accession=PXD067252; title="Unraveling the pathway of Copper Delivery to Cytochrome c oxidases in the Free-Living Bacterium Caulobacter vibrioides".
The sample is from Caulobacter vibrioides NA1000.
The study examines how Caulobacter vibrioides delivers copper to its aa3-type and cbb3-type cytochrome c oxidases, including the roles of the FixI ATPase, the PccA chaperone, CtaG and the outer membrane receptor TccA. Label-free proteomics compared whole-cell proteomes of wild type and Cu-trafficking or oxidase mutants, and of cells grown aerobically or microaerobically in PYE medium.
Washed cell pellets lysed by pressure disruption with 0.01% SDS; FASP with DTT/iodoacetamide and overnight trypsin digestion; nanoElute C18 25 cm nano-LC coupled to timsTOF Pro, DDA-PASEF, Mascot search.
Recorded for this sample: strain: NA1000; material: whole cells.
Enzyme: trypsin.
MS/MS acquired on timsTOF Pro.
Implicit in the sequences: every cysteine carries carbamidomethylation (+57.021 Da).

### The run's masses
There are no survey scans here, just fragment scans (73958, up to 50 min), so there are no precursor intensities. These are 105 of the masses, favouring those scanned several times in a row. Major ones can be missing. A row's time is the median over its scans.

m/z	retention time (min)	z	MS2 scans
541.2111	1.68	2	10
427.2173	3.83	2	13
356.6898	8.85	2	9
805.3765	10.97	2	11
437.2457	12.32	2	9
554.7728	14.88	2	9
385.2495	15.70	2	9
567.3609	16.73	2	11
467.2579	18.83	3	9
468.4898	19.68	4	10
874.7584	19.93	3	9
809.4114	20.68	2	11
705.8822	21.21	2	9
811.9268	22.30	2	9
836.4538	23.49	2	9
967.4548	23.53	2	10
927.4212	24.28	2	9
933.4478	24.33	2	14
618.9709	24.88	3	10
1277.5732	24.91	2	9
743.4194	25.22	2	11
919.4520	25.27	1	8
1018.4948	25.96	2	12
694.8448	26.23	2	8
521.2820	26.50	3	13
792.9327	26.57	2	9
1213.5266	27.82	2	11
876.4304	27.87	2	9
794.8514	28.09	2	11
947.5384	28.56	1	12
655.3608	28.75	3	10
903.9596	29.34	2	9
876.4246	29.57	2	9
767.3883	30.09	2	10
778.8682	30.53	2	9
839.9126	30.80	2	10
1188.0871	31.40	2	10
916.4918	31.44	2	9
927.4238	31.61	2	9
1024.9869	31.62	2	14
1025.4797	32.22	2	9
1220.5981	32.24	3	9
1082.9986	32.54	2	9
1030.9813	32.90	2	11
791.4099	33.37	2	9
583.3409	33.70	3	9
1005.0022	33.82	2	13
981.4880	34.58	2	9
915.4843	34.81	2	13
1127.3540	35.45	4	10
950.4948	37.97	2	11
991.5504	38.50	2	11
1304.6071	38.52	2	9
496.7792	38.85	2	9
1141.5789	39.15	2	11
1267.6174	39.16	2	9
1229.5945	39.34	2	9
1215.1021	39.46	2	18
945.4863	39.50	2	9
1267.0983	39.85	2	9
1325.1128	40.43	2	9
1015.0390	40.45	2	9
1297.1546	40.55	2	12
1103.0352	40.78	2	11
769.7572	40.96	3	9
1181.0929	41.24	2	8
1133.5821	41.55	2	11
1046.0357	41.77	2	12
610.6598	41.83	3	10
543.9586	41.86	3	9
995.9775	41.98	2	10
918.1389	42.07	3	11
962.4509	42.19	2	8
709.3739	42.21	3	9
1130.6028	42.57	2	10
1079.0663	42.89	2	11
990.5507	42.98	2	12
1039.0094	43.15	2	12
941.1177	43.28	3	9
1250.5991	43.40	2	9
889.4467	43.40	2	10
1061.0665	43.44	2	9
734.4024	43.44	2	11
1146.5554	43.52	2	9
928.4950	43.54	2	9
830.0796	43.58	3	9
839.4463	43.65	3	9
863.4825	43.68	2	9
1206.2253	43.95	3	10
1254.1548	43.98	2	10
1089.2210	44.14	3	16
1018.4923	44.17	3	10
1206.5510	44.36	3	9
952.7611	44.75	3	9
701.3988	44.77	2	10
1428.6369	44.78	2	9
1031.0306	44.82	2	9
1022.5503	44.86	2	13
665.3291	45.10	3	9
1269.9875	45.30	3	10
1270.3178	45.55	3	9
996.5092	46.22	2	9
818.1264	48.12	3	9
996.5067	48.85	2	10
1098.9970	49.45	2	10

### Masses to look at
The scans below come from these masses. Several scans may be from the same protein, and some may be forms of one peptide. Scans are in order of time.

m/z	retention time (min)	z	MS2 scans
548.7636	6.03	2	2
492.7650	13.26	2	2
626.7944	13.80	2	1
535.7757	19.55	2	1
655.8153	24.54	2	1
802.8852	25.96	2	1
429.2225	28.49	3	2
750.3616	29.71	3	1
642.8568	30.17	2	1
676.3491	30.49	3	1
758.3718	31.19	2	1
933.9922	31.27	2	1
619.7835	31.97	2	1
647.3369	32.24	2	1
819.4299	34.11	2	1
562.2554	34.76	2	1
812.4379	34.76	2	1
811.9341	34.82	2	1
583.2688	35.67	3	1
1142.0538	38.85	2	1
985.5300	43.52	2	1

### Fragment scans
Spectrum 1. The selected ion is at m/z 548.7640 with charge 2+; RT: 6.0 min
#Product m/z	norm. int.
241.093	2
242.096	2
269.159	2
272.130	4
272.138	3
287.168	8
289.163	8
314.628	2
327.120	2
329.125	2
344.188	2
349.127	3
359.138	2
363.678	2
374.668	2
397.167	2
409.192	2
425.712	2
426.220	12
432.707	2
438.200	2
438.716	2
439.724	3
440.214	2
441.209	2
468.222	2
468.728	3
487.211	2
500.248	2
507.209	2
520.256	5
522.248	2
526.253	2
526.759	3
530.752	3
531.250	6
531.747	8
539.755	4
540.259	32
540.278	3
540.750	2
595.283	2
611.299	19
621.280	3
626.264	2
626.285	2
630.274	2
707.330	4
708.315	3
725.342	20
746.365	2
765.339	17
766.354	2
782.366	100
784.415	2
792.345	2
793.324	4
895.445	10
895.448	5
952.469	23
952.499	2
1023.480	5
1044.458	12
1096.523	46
Best candidate: GSGIGNANHNR, 99%
Source protein: TonB dependent receptor (CCNA_03615, A0A0H3CDK2)
Peak annotations:
| m/z | ion |
|---|---|
| 272.138 | y2-NH3 |
| 289.163 | y2 |
| 409.192 | y3-NH3 |
| 426.220 | y3 |
| 468.222 | b6-H2O |
| 520.256 | y10^2 |
| 522.248 | y4-H2O |
| 539.755 | p-H2O^2 |
| 540.259 | y4 |
| 611.299 | y5 |
| 708.315 | y6-NH3 |
| 725.342 | y6 |
| 765.339 | y7-NH3 |
| 782.366 | y7 |
| 895.448 | y8 |
| 952.469 | y9 |
| 1096.523 | p |

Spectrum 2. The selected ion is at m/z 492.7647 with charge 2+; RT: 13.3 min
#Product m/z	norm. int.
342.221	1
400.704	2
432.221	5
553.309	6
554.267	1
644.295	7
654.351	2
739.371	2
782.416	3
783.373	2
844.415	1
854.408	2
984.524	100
Best candidate: LARPDEGAR, 99%
Source protein: RNA polymerase sigma factor (CCNA_01721, A0A0H3C794)
Peak annotations:
| m/z | ion |
|---|---|
| 400.704 | y7^2 |
| 432.221 | y4 |
| 553.309 | b5 |
| 644.295 | y6 |
| 739.371 | b7 |
| 783.373 | y7-NH3 |
| 854.408 | y8-NH3 |
| 984.524 | p |

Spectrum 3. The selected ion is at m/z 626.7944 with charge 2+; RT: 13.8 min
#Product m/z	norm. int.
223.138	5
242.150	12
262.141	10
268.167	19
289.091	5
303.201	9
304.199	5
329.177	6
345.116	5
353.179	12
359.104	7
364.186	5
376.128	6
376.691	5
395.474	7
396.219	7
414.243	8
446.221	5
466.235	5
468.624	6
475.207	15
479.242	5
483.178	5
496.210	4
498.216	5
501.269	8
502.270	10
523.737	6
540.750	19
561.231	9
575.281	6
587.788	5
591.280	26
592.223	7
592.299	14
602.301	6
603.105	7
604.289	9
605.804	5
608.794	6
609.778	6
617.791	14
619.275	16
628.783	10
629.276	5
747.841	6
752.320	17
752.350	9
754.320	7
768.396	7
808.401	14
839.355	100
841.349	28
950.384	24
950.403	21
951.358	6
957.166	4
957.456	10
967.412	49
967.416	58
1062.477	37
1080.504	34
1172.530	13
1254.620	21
Best candidate: ATLQSCQTTDK, 99%
Source protein: Uncharacterized protein (CCNA_03899, A0A0H3IFM4)
Peak annotations:
| m/z | ion |
|---|---|
| 242.150 | int(LQ) |
| 262.141 | y2 |
| 268.167 | b3-H2O |
| 376.128 | int(QSC) |
| 396.219 | b4-H2O |
| 414.243 | b4 |
| 446.221 | y4-H2O |
| 475.207 | y8-H2O^2 |
| 501.269 | b5 |
| 540.750 | y9^2 |
| 591.280 | y10^2 |
| 592.299 | y5 |
| 617.791 | p-H2O^2 |
| 752.320 | y6 |
| 839.355 | y7 |
| 950.384 | y8-NH3 |
| 967.416 | y8 |
| 1062.477 | y9-H2O |
| 1080.504 | y9 |

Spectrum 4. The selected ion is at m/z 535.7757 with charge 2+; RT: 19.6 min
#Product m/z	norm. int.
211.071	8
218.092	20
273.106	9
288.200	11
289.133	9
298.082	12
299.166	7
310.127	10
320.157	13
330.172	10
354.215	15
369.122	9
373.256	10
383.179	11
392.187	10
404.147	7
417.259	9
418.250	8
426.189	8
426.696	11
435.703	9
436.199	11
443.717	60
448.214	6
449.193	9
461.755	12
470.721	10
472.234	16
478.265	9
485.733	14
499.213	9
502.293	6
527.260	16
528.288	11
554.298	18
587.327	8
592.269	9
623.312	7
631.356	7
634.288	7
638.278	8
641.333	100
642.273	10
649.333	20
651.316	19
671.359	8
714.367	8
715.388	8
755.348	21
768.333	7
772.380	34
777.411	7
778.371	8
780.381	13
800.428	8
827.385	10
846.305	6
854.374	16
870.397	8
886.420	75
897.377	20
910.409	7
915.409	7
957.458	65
Best candidate: LANMSHELR, 50%; else LANMSHEIR, 50%
Mass alone cannot separate the I and L versions.
Source protein: Non-motile and phage-resistance protein (pleC, P37894) (or a close relative)
Peak annotations (first sequence):
| m/z | ion |
|---|---|
| 288.200 | y2 |
| 299.166 | b3 |
| 443.717 | y7^2 |
| 470.721 | y8-NH3^2 |
| 527.260 | p-NH3^2 |
| 554.298 | y4 |
| 641.333 | y5 |
| 755.348 | y6-NH3 |
| 772.380 | y6 |
| 886.420 | y7 |
| 957.458 | y8 |

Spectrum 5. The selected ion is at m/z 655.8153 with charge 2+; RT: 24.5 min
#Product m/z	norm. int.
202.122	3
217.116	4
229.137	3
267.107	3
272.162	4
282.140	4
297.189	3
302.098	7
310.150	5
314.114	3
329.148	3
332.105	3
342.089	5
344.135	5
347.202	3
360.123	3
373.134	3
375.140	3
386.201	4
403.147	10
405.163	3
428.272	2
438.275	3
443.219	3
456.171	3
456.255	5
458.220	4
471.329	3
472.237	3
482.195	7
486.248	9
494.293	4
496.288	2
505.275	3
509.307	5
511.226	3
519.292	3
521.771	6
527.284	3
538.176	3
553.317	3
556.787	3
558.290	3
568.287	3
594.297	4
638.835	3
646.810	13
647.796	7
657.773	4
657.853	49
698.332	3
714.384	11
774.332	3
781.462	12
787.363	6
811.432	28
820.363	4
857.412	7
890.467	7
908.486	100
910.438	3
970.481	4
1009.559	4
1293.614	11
Best candidate: ADDTPPNLGDAPK, 90%
Source protein: Spermidine/putrescine import ATP-binding protein PotA (potA, A0A0H3CCT0)
Peak annotations:
| m/z | ion |
|---|---|
| 302.098 | b3 |
| 403.147 | b4 |
| 482.195 | b5-H2O |
| 505.275 | y10^2 |
| 646.810 | p-H2O^2 |
| 714.384 | y7 |
| 811.432 | y8 |
| 890.467 | y9-H2O |
| 908.486 | y9 |

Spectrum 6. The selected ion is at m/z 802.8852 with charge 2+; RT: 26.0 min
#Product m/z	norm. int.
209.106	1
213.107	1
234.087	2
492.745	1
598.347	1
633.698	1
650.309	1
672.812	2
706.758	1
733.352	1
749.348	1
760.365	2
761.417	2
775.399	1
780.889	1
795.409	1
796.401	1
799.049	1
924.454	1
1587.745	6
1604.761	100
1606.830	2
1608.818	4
Best candidate: RDPGATMDAAETTLR, 60%
Source protein: Non-motile and phage-resistance protein (pleC, P37894), if the peptide is right
Peak annotations:
| m/z | ion |
|---|---|
| 761.417 | y7 |
| 1604.761 | p |

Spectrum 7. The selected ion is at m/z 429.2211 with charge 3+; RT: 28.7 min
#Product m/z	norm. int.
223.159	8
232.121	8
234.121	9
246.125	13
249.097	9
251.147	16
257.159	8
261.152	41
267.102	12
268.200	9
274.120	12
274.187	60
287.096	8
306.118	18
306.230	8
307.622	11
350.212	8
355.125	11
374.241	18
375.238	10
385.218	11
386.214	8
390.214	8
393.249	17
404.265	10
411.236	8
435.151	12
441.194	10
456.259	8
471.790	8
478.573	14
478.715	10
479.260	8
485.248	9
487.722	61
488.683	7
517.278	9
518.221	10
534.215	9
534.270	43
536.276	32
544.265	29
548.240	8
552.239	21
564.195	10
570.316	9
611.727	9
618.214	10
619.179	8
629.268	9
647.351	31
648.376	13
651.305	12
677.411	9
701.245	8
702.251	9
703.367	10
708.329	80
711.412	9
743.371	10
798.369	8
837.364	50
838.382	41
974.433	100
Best candidate: VVLHEGDFDVR, 99%
Source protein: SOUL domain heme-binding protein (CCNA_02632, A0A0H3C9K4)
Peak annotations:
| m/z | ion |
|---|---|
| 257.159 | y2-NH3 |
| 274.187 | y2 |
| 435.151 | int(GDFD) |
| 478.715 | y8-H2O^2 |
| 479.260 | int(VLHE) |
| 487.722 | y8^2 |
| 536.276 | y4 |
| 544.265 | y9^2 |
| 651.305 | y5 |
| 708.329 | y6 |
| 837.364 | y7 |
| 974.433 | y8 |

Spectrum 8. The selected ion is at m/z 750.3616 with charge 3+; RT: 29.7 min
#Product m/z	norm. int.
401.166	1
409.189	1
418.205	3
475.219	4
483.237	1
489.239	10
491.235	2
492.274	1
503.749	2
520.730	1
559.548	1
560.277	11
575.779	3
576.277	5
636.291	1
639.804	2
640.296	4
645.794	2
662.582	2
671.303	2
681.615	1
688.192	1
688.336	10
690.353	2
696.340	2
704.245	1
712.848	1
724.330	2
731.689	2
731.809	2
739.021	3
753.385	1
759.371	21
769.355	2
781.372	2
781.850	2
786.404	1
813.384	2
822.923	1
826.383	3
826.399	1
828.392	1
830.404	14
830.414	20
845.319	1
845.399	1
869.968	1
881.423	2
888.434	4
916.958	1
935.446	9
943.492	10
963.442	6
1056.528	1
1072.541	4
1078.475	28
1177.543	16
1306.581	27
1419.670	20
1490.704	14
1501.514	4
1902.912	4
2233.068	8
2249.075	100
Best candidate: GMERPPTGHDVELAAQAAAGDR, 99%
Source protein: RNA polymerase sigma factor (CCNA_01721, A0A0H3C794)
Peak annotations:
| m/z | ion |
|---|---|
| 418.205 | y4 |
| 489.239 | y5 |
| 560.277 | y6 |
| 671.303 | y7-NH3 |
| 688.336 | y7 |
| 759.371 | y8 |
| 769.355 | b7 |
| 781.372 | b15^2 |
| 813.384 | y9-NH3 |
| 826.383 | b8 |
| 830.414 | y9 |
| 845.399 | b16^2 |
| 888.434 | y18^2 |
| 935.446 | a9 |
| 943.492 | y10 |
| 963.442 | b9 |
| 1072.541 | y11 |
| 1078.475 | b10 |
| 1177.543 | b11 |
| 1306.581 | b12 |
| 1419.670 | b13 |
| 1490.704 | b14 |
| 1902.912 | b19 |
| 2249.075 | p |

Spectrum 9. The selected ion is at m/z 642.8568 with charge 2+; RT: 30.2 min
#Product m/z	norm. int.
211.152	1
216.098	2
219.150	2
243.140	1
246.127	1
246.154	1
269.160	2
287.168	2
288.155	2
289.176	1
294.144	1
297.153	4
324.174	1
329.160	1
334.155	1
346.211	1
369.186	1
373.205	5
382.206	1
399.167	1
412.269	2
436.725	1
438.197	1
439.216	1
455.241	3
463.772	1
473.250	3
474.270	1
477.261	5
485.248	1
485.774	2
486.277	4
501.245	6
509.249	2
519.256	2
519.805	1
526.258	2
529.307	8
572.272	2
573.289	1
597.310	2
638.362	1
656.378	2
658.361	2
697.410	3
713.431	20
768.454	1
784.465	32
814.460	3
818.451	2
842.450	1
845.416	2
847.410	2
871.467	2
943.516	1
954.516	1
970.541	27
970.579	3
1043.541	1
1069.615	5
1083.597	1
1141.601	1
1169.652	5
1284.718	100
Best candidate: GGTVWAAIRPEK, 99%
Source protein: Spermidine/putrescine import ATP-binding protein PotA (potA, A0A0H3CCT0)
Peak annotations:
| m/z | ion |
|---|---|
| 216.098 | b3 |
| 297.153 | b4-H2O |
| 329.160 | int(WAA) |
| 373.205 | y3 |
| 473.250 | a5 |
| 477.261 | y8-NH3^2 |
| 485.774 | y8^2 |
| 501.245 | b5 |
| 529.307 | y4 |
| 572.272 | b6 |
| 713.431 | y6 |
| 784.465 | y7 |
| 970.541 | y8 |
| 1069.615 | y9 |

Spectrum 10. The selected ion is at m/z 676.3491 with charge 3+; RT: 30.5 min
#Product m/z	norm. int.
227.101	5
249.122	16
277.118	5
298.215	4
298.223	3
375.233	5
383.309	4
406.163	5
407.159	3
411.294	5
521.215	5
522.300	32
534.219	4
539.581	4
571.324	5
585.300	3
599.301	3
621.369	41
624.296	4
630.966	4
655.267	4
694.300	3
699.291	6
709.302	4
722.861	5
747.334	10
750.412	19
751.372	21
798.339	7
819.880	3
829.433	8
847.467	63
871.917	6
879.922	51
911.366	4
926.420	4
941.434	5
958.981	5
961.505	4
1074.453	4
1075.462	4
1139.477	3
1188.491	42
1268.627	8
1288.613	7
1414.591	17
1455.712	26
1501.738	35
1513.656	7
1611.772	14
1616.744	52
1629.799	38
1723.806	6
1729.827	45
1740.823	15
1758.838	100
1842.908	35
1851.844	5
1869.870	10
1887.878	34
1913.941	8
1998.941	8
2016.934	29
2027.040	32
Best candidate: LALICTSARPDTPEQAAGR, 90%
Source protein: Alpha/beta hydrolase family protein (CCNA_02851, A0A0H3CD92)
Peak annotations:
| m/z | ion |
|---|---|
| 298.215 | b3 |
| 411.294 | b4 |
| 571.324 | b5 |
| 599.301 | y11^2 |
| 926.420 | y9-H2O |
| 1268.627 | y12 |
| 1616.744 | y15 |
| 1729.827 | y16 |
| 1842.908 | y17 |
| 1913.941 | y18 |
| 2027.040 | p |

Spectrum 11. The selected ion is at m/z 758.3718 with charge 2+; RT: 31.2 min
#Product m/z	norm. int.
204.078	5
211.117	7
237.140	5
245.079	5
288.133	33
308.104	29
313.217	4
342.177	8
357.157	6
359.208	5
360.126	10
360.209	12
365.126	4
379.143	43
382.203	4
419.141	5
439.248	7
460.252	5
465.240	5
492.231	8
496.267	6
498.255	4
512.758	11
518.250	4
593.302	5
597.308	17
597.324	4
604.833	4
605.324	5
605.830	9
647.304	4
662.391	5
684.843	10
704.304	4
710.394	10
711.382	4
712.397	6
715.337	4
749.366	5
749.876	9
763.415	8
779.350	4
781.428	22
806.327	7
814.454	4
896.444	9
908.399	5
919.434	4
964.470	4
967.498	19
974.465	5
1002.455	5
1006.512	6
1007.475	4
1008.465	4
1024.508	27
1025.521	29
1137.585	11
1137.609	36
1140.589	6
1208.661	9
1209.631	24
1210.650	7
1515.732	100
Best candidate: FCALGADALTHPSR, 99%
Source protein: Alpha/beta hydrolase family protein (CCNA_02851, A0A0H3CD92)
Peak annotations:
| m/z | ion |
|---|---|
| 308.104 | b2 |
| 342.177 | y3-NH3 |
| 359.208 | y3 |
| 379.143 | b3 |
| 492.231 | b4 |
| 496.267 | y4 |
| 512.758 | y10^2 |
| 597.308 | y5 |
| 604.833 | y12^2 |
| 684.843 | y13^2 |
| 710.394 | y6 |
| 749.366 | p-H2O^2 |
| 763.415 | y7-H2O |
| 781.428 | y7 |
| 896.444 | y8 |
| 919.434 | b9 |
| 967.498 | y9 |
| 1002.455 | b10-H2O |
| 1006.512 | y10-H2O |
| 1007.475 | y10-NH3 |
| 1024.508 | y10 |
| 1137.609 | y11 |
| 1208.661 | y12 |
| 1515.732 | p |

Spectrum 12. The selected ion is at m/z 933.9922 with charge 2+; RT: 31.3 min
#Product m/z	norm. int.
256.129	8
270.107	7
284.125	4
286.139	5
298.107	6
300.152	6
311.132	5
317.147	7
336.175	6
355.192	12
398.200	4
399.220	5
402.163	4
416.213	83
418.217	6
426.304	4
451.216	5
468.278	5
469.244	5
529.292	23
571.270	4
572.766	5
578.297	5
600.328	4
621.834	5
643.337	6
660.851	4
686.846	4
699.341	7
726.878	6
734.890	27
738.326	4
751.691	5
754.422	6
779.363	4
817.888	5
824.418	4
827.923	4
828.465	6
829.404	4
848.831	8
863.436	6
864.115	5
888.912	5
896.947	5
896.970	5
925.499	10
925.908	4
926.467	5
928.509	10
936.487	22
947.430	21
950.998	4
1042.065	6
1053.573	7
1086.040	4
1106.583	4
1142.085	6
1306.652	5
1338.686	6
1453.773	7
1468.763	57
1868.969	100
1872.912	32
Best candidate: LVADPEKGESGALALPDGK, 90%
Source protein: Non-motile and phage-resistance protein (pleC, P37894)
Peak annotations:
| m/z | ion |
|---|---|
| 270.107 | int(PDG) |
| 284.125 | int(ADP) |
| 286.139 | int(VAD) |
| 398.200 | y4-H2O |
| 399.220 | b4 |
| 416.213 | y4 |
| 529.292 | y5 |
| 600.328 | y6 |
| 621.834 | y13^2 |
| 660.851 | b14-H2O^2 |
| 734.890 | y15^2 |
| 827.923 | y17^2 |
| 925.499 | p-NH3^2 |
| 928.509 | y10 |
| 1338.686 | b14 |
| 1468.763 | y15 |

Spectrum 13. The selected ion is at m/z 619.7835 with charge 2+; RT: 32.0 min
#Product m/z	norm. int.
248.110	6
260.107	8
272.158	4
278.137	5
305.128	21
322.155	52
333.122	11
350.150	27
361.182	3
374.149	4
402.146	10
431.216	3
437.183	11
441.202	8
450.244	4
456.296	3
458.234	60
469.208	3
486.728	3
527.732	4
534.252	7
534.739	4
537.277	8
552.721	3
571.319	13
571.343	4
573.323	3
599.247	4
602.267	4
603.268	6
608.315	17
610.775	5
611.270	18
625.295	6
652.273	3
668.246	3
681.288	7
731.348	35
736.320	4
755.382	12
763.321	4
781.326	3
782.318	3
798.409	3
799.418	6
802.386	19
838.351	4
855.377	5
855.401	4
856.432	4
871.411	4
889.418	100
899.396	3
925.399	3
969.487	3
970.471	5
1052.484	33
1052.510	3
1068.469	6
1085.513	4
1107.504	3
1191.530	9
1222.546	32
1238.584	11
Best candidate: WYSACLPGER, 99%
Source protein: Uncharacterized protein (CCNA_03899, A0A0H3IFM4)
Peak annotations:
| m/z | ion |
|---|---|
| 322.155 | a2 |
| 350.150 | b2 |
| 361.182 | y3 |
| 437.183 | b3 |
| 458.234 | y4 |
| 571.319 | y5 |
| 610.775 | p-H2O^2 |
| 611.270 | p-NH3^2 |
| 668.246 | b5 |
| 731.348 | y6 |
| 763.321 | b6-H2O |
| 781.326 | b6 |
| 802.386 | y7 |
| 871.411 | y8-H2O |
| 889.418 | y8 |
| 1052.484 | y9 |

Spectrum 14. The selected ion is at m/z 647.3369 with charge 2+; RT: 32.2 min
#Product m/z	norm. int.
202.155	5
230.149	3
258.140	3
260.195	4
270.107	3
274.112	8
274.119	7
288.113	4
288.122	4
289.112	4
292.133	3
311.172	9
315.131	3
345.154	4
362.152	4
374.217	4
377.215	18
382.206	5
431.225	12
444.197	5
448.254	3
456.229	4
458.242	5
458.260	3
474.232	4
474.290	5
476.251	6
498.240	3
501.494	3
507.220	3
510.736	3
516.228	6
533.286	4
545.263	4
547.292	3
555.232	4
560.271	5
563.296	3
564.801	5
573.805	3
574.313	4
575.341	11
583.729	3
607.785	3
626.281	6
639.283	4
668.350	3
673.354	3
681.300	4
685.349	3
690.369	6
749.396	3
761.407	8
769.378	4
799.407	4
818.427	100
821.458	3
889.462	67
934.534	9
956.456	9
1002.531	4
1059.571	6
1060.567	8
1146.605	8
Best candidate: FSGLAGADTVEVK, 99%
Source protein: SOUL domain heme-binding protein (CCNA_02632, A0A0H3C9K4)
Peak annotations:
| m/z | ion |
|---|---|
| 270.107 | int(ADT-H2O) |
| 274.119 | b3-H2O |
| 288.122 | int(ADT) |
| 292.133 | b3 |
| 315.131 | int(AGAD) |
| 448.254 | a5 |
| 458.242 | b5-H2O |
| 474.290 | y4 |
| 476.251 | b5 |
| 564.801 | y12-H2O^2 |
| 573.805 | y12^2 |
| 575.341 | y5 |
| 690.369 | y6 |
| 761.407 | y7 |
| 818.427 | y8 |
| 889.462 | y9 |
| 1059.571 | y11 |
| 1146.605 | y12 |

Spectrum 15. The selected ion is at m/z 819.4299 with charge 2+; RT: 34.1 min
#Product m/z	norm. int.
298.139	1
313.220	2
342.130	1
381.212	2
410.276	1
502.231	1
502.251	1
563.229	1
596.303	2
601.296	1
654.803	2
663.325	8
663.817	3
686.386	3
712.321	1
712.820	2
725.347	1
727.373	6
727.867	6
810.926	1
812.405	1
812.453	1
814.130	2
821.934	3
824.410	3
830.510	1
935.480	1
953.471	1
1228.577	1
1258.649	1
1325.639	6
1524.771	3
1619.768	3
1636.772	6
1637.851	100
Best candidate: LAKPFEQVESQFSK, 99%
Source protein: Non-motile and phage-resistance protein (pleC, P37894)
Peak annotations:
| m/z | ion |
|---|---|
| 313.220 | b3 |
| 381.212 | y3 |
| 410.276 | b4 |
| 502.231 | int(PFEQ) |
| 596.303 | y5 |
| 601.296 | int(PFEQV) |
| 654.803 | y11-NH3^2 |
| 663.325 | y11^2 |
| 686.386 | b6 |
| 725.347 | y6 |
| 727.373 | y12^2 |
| 810.926 | p-NH3^2 |
| 824.410 | y7 |
| 1228.577 | y10 |
| 1325.639 | y11 |
| 1524.771 | y13 |
| 1637.851 | p |

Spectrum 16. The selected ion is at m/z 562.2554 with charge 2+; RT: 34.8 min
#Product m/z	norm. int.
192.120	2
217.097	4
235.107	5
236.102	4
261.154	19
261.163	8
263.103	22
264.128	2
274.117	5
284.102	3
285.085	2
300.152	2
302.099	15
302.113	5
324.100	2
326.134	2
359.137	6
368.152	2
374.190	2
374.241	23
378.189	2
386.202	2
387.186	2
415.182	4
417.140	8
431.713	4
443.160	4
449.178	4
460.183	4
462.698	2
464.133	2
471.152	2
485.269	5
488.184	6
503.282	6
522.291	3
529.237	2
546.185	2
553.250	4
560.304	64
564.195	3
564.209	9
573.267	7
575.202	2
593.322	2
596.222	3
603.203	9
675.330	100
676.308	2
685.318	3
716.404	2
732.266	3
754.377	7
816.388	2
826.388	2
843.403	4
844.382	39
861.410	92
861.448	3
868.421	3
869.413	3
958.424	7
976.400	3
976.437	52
Best candidate: FDWDGEIGGK, 99%
Source protein: TonB dependent receptor (CCNA_03615, A0A0H3CDK2)
Peak annotations:
| m/z | ion |
|---|---|
| 235.107 | a2 |
| 261.154 | y3 |
| 263.103 | b2 |
| 274.117 | int(DW-CO) |
| 300.152 | int(GEI) |
| 302.099 | int(DGE) |
| 302.113 | int(DW) |
| 359.137 | int(WDG) |
| 374.241 | y4 |
| 415.182 | int(DGEI) |
| 417.140 | int(DWD) |
| 449.178 | b3 |
| 485.269 | y5-H2O |
| 503.282 | y5 |
| 553.250 | p-H2O^2 |
| 560.304 | y6 |
| 564.209 | b4 |
| 675.330 | y7 |
| 732.266 | b6-H2O |
| 843.403 | y8-H2O |
| 844.382 | y8-NH3 |
| 861.410 | y8 |
| 958.424 | y9-H2O |
| 976.437 | y9 |

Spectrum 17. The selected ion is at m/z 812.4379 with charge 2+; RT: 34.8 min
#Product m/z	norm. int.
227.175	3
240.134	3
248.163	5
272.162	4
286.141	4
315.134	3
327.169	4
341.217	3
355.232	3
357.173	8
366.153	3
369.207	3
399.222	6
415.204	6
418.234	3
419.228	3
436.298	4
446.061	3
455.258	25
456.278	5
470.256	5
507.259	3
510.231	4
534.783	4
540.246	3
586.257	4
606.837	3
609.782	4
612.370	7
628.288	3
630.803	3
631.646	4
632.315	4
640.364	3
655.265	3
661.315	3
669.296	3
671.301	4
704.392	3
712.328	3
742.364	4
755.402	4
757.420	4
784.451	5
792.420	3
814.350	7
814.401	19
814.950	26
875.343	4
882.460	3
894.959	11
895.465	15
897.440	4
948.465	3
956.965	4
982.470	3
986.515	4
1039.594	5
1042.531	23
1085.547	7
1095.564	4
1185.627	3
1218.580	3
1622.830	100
Best candidate: ILIDGQDISNVPPNK picked at isotope +1, 45%
Source protein: Spermidine/putrescine import ATP-binding protein PotA (potA, A0A0H3CCT0), if the peptide is right
Peak annotations:
| m/z | ion |
|---|---|
| 227.175 | b2 |
| 369.207 | y7-H2O^2 |
| 455.258 | y4 |
| 612.370 | a6 |
| 640.364 | b6 |
| 755.402 | b7 |

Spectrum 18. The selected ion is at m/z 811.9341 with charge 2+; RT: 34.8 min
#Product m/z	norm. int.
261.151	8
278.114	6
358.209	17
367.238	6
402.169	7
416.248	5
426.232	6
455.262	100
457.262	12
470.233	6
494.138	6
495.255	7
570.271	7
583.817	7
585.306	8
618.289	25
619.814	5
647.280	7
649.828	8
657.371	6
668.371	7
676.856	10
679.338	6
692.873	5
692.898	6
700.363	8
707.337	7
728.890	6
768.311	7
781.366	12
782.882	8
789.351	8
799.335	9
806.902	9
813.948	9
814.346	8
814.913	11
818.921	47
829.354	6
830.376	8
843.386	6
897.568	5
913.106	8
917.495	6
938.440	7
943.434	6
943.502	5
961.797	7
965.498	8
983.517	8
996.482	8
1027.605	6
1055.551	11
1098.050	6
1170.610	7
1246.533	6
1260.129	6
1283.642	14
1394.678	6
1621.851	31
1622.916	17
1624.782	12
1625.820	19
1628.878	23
Best candidate: ILIDGQDISNVPPNK, 90%
Source protein: Spermidine/putrescine import ATP-binding protein PotA (potA, A0A0H3CCT0)
Peak annotations:
| m/z | ion |
|---|---|
| 261.151 | y2 |
| 358.209 | y3 |
| 426.232 | y8-NH3^2 |
| 455.262 | y4 |
| 668.371 | y6 |
| 965.498 | y9-H2O |
| 983.517 | y9 |

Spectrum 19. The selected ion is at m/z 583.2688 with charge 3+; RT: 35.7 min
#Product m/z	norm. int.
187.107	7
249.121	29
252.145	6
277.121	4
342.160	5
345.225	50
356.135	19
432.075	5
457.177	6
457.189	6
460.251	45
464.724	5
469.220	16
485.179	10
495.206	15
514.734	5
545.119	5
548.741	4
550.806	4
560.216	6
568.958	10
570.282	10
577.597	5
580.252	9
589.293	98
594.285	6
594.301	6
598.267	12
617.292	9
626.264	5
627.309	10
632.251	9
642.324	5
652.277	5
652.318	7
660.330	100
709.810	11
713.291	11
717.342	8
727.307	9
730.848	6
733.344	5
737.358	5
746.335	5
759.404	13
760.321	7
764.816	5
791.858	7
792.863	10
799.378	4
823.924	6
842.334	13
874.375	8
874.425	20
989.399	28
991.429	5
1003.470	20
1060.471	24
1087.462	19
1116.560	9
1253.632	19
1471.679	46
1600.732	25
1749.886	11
Best candidate: FESMHLEDVAEDAVR, 99%
Source protein: Non-motile and phage-resistance protein (pleC, P37894)
Peak annotations:
| m/z | ion |
|---|---|
| 249.121 | a2 |
| 277.121 | b2 |
| 345.225 | y3 |
| 460.251 | y4 |
| 469.220 | int(SMHL) |
| 485.179 | int(ESMH) |
| 495.206 | b8^2 |
| 577.597 | p-NH3^3 |
| 580.252 | b10^2 |
| 589.293 | y5 |
| 627.309 | y11^2 |
| 632.251 | b5 |
| 642.324 | y6-H2O |
| 660.330 | y6 |
| 759.404 | y7 |
| 791.858 | y14-H2O^2 |
| 874.375 | b7 |
| 874.425 | y8 |
| 989.399 | b8 |
| 1003.470 | y9 |
| 1116.560 | y10 |
| 1253.632 | y11 |
| 1471.679 | y13 |
| 1600.732 | y14 |

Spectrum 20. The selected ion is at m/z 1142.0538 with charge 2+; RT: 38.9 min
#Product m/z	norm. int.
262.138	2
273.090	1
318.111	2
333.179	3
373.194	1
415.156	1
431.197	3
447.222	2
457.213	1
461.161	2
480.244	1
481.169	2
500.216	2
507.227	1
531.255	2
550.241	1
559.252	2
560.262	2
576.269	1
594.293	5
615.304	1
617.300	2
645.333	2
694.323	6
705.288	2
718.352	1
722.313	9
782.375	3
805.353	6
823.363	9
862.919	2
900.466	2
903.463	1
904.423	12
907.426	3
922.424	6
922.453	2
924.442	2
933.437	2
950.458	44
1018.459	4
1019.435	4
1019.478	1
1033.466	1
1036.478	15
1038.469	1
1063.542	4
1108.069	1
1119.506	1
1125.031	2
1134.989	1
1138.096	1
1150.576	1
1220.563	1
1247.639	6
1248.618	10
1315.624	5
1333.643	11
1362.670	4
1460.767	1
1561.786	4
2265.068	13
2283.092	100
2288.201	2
Best candidate: GEMLQYTVNPSIPASTFNADK, 99%
Source protein: TonB dependent receptor (CCNA_03615, A0A0H3CDK2)
Peak annotations:
| m/z | ion |
|---|---|
| 262.138 | y2 |
| 318.111 | b3 |
| 333.179 | y3 |
| 373.194 | int(MLQ) |
| 431.197 | b4 |
| 447.222 | y4 |
| 559.252 | b5 |
| 576.269 | y5-H2O |
| 594.293 | y5 |
| 615.304 | y12-H2O^2 |
| 694.323 | a6 |
| 705.288 | b6-NH3 |
| 722.313 | b6 |
| 782.375 | y7 |
| 805.353 | b7-H2O |
| 823.363 | b7 |
| 862.919 | y16^2 |
| 904.423 | b8-H2O |
| 922.424 | b8 |
| 933.437 | y9-NH3 |
| 950.458 | y9 |
| 1018.459 | b9-H2O |
| 1019.435 | b9-NH3 |
| 1036.478 | b9 |
| 1063.542 | y10 |
| 1150.576 | y11 |
| 1220.563 | b11 |
| 1247.639 | y12 |
| 1315.624 | b12-H2O |
| 1333.643 | b12 |
| 1561.786 | y15 |
| 2283.092 | p |

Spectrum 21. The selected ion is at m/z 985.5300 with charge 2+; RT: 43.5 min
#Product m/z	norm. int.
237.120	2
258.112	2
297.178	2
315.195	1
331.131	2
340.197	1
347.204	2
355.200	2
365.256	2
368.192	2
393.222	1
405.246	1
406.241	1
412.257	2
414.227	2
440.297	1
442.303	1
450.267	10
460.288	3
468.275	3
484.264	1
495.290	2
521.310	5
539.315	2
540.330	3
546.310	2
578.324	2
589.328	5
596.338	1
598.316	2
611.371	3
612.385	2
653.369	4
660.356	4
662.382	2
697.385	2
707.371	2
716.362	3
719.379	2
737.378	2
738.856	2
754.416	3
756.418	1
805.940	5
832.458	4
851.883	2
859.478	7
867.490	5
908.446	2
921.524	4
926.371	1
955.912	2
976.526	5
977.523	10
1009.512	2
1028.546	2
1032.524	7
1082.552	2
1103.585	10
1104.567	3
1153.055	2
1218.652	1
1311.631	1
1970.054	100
Best candidate: GPVTIANTLAGDSLAEIATR, 99%
Source protein: Alpha/beta hydrolase family protein (CCNA_02851, A0A0H3CD92)
Peak annotations:
| m/z | ion |
|---|---|
| 347.204 | y3 |
| 355.200 | b4 |
| 450.267 | b5-H2O |
| 460.288 | y4 |
| 468.275 | b5 |
| 521.310 | b6-H2O |
| 539.315 | b6 |
| 589.328 | y5 |
| 596.338 | int(PVTIAN) |
| 653.369 | b7 |
| 660.356 | y6 |
| 707.371 | y14-H2O^2 |
| 716.362 | y14^2 |
| 737.378 | b8-NH3 |
| 754.416 | b8 |
| 756.418 | y7-NH3 |
| 867.490 | b9 |
| 976.526 | p-H2O^2 |
| 977.523 | b11-H2O |
| 1032.524 | y10 |
| 1103.585 | y11 |
| 1970.054 | p |

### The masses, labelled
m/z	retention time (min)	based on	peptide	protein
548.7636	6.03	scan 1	GSGIGNANHNR	TonB dependent receptor (A0A0H3CDK2)
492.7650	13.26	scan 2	LARPDEGAR	RNA polymerase sigma factor (A0A0H3C794)
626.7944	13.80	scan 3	ATLQSCQTTDK	Uncharacterized protein (A0A0H3IFM4)
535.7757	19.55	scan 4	LANMSHELR (I or L uncertain)	pleC (or a close relative)
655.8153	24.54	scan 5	ADDTPPNLGDAPK	potA
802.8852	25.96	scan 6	RDPGATMDAAETTLR (uncertain)	pleC, if the peptide is right
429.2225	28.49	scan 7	VVLHEGDFDVR	SOUL domain heme-binding protein (A0A0H3C9K4)
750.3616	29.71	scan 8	GMERPPTGHDVELAAQAAAGDR	RNA polymerase sigma factor (A0A0H3C794)
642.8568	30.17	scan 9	GGTVWAAIRPEK	potA
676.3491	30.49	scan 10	LALICTSARPDTPEQAAGR	Alpha/beta hydrolase family protein (A0A0H3CD92)
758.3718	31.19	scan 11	FCALGADALTHPSR	Alpha/beta hydrolase family protein (A0A0H3CD92)
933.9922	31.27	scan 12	LVADPEKGESGALALPDGK	pleC
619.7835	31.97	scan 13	WYSACLPGER	Uncharacterized protein (A0A0H3IFM4)
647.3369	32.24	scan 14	FSGLAGADTVEVK	SOUL domain heme-binding protein (A0A0H3C9K4)
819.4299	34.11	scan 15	LAKPFEQVESQFSK	pleC
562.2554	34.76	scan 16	FDWDGEIGGK	TonB dependent receptor (A0A0H3CDK2)
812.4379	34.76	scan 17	ILIDGQDISNVPPNK picked at isotope +1 (only a guess)	potA, if the peptide is right
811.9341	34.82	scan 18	ILIDGQDISNVPPNK	potA
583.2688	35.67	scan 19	FESMHLEDVAEDAVR	pleC
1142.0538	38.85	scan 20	GEMLQYTVNPSIPASTFNADK	TonB dependent receptor (A0A0H3CDK2)
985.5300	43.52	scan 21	GPVTIANTLAGDSLAEIATR	Alpha/beta hydrolase family protein (A0A0H3CD92)

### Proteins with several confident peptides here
- Scans 1, 16 and 20: 3 peptides of TonB dependent receptor (CCNA_03615, A0A0H3CDK2). These scans cover residues 108-118, 340-349 and 516-536 of its 686 residues.
- Scans 2 and 8: 2 peptides of RNA polymerase sigma factor (CCNA_01721, A0A0H3C794). These scans cover residues 5-26 and 181-189 of its 194 residues.
- Scans 3 and 13: 2 peptides of Uncharacterized protein (CCNA_03899, A0A0H3IFM4). These scans cover residues 20-30 and 98-107 of its 163 residues.
- Scans 4, 12, 15 and 19: 4 peptides of Non-motile and phage-resistance protein (pleC, P37894). These scans cover residues 189-207, 605-613, 675-689 and 774-787 of its 842 residues. 1 of the peptides could also come from a close relative. Scan 6 may belong here too.
- Scans 5, 9 and 18: 3 peptides of Spermidine/putrescine import ATP-binding protein PotA (potA, A0A0H3CCT0). These scans cover residues 71-85, 285-296 and 303-315 of its 381 residues. Scan 17 may belong here too.
- Scans 7 and 14: 2 peptides of SOUL domain heme-binding protein (CCNA_02632, A0A0H3C9K4). These scans cover residues 33-43 and 152-164 of its 208 residues.
- Scans 10, 11 and 21: 3 peptides of Alpha/beta hydrolase family protein (CCNA_02851, A0A0H3CD92). These scans cover residues 28-47, 82-100 and 115-128 of its 230 residues.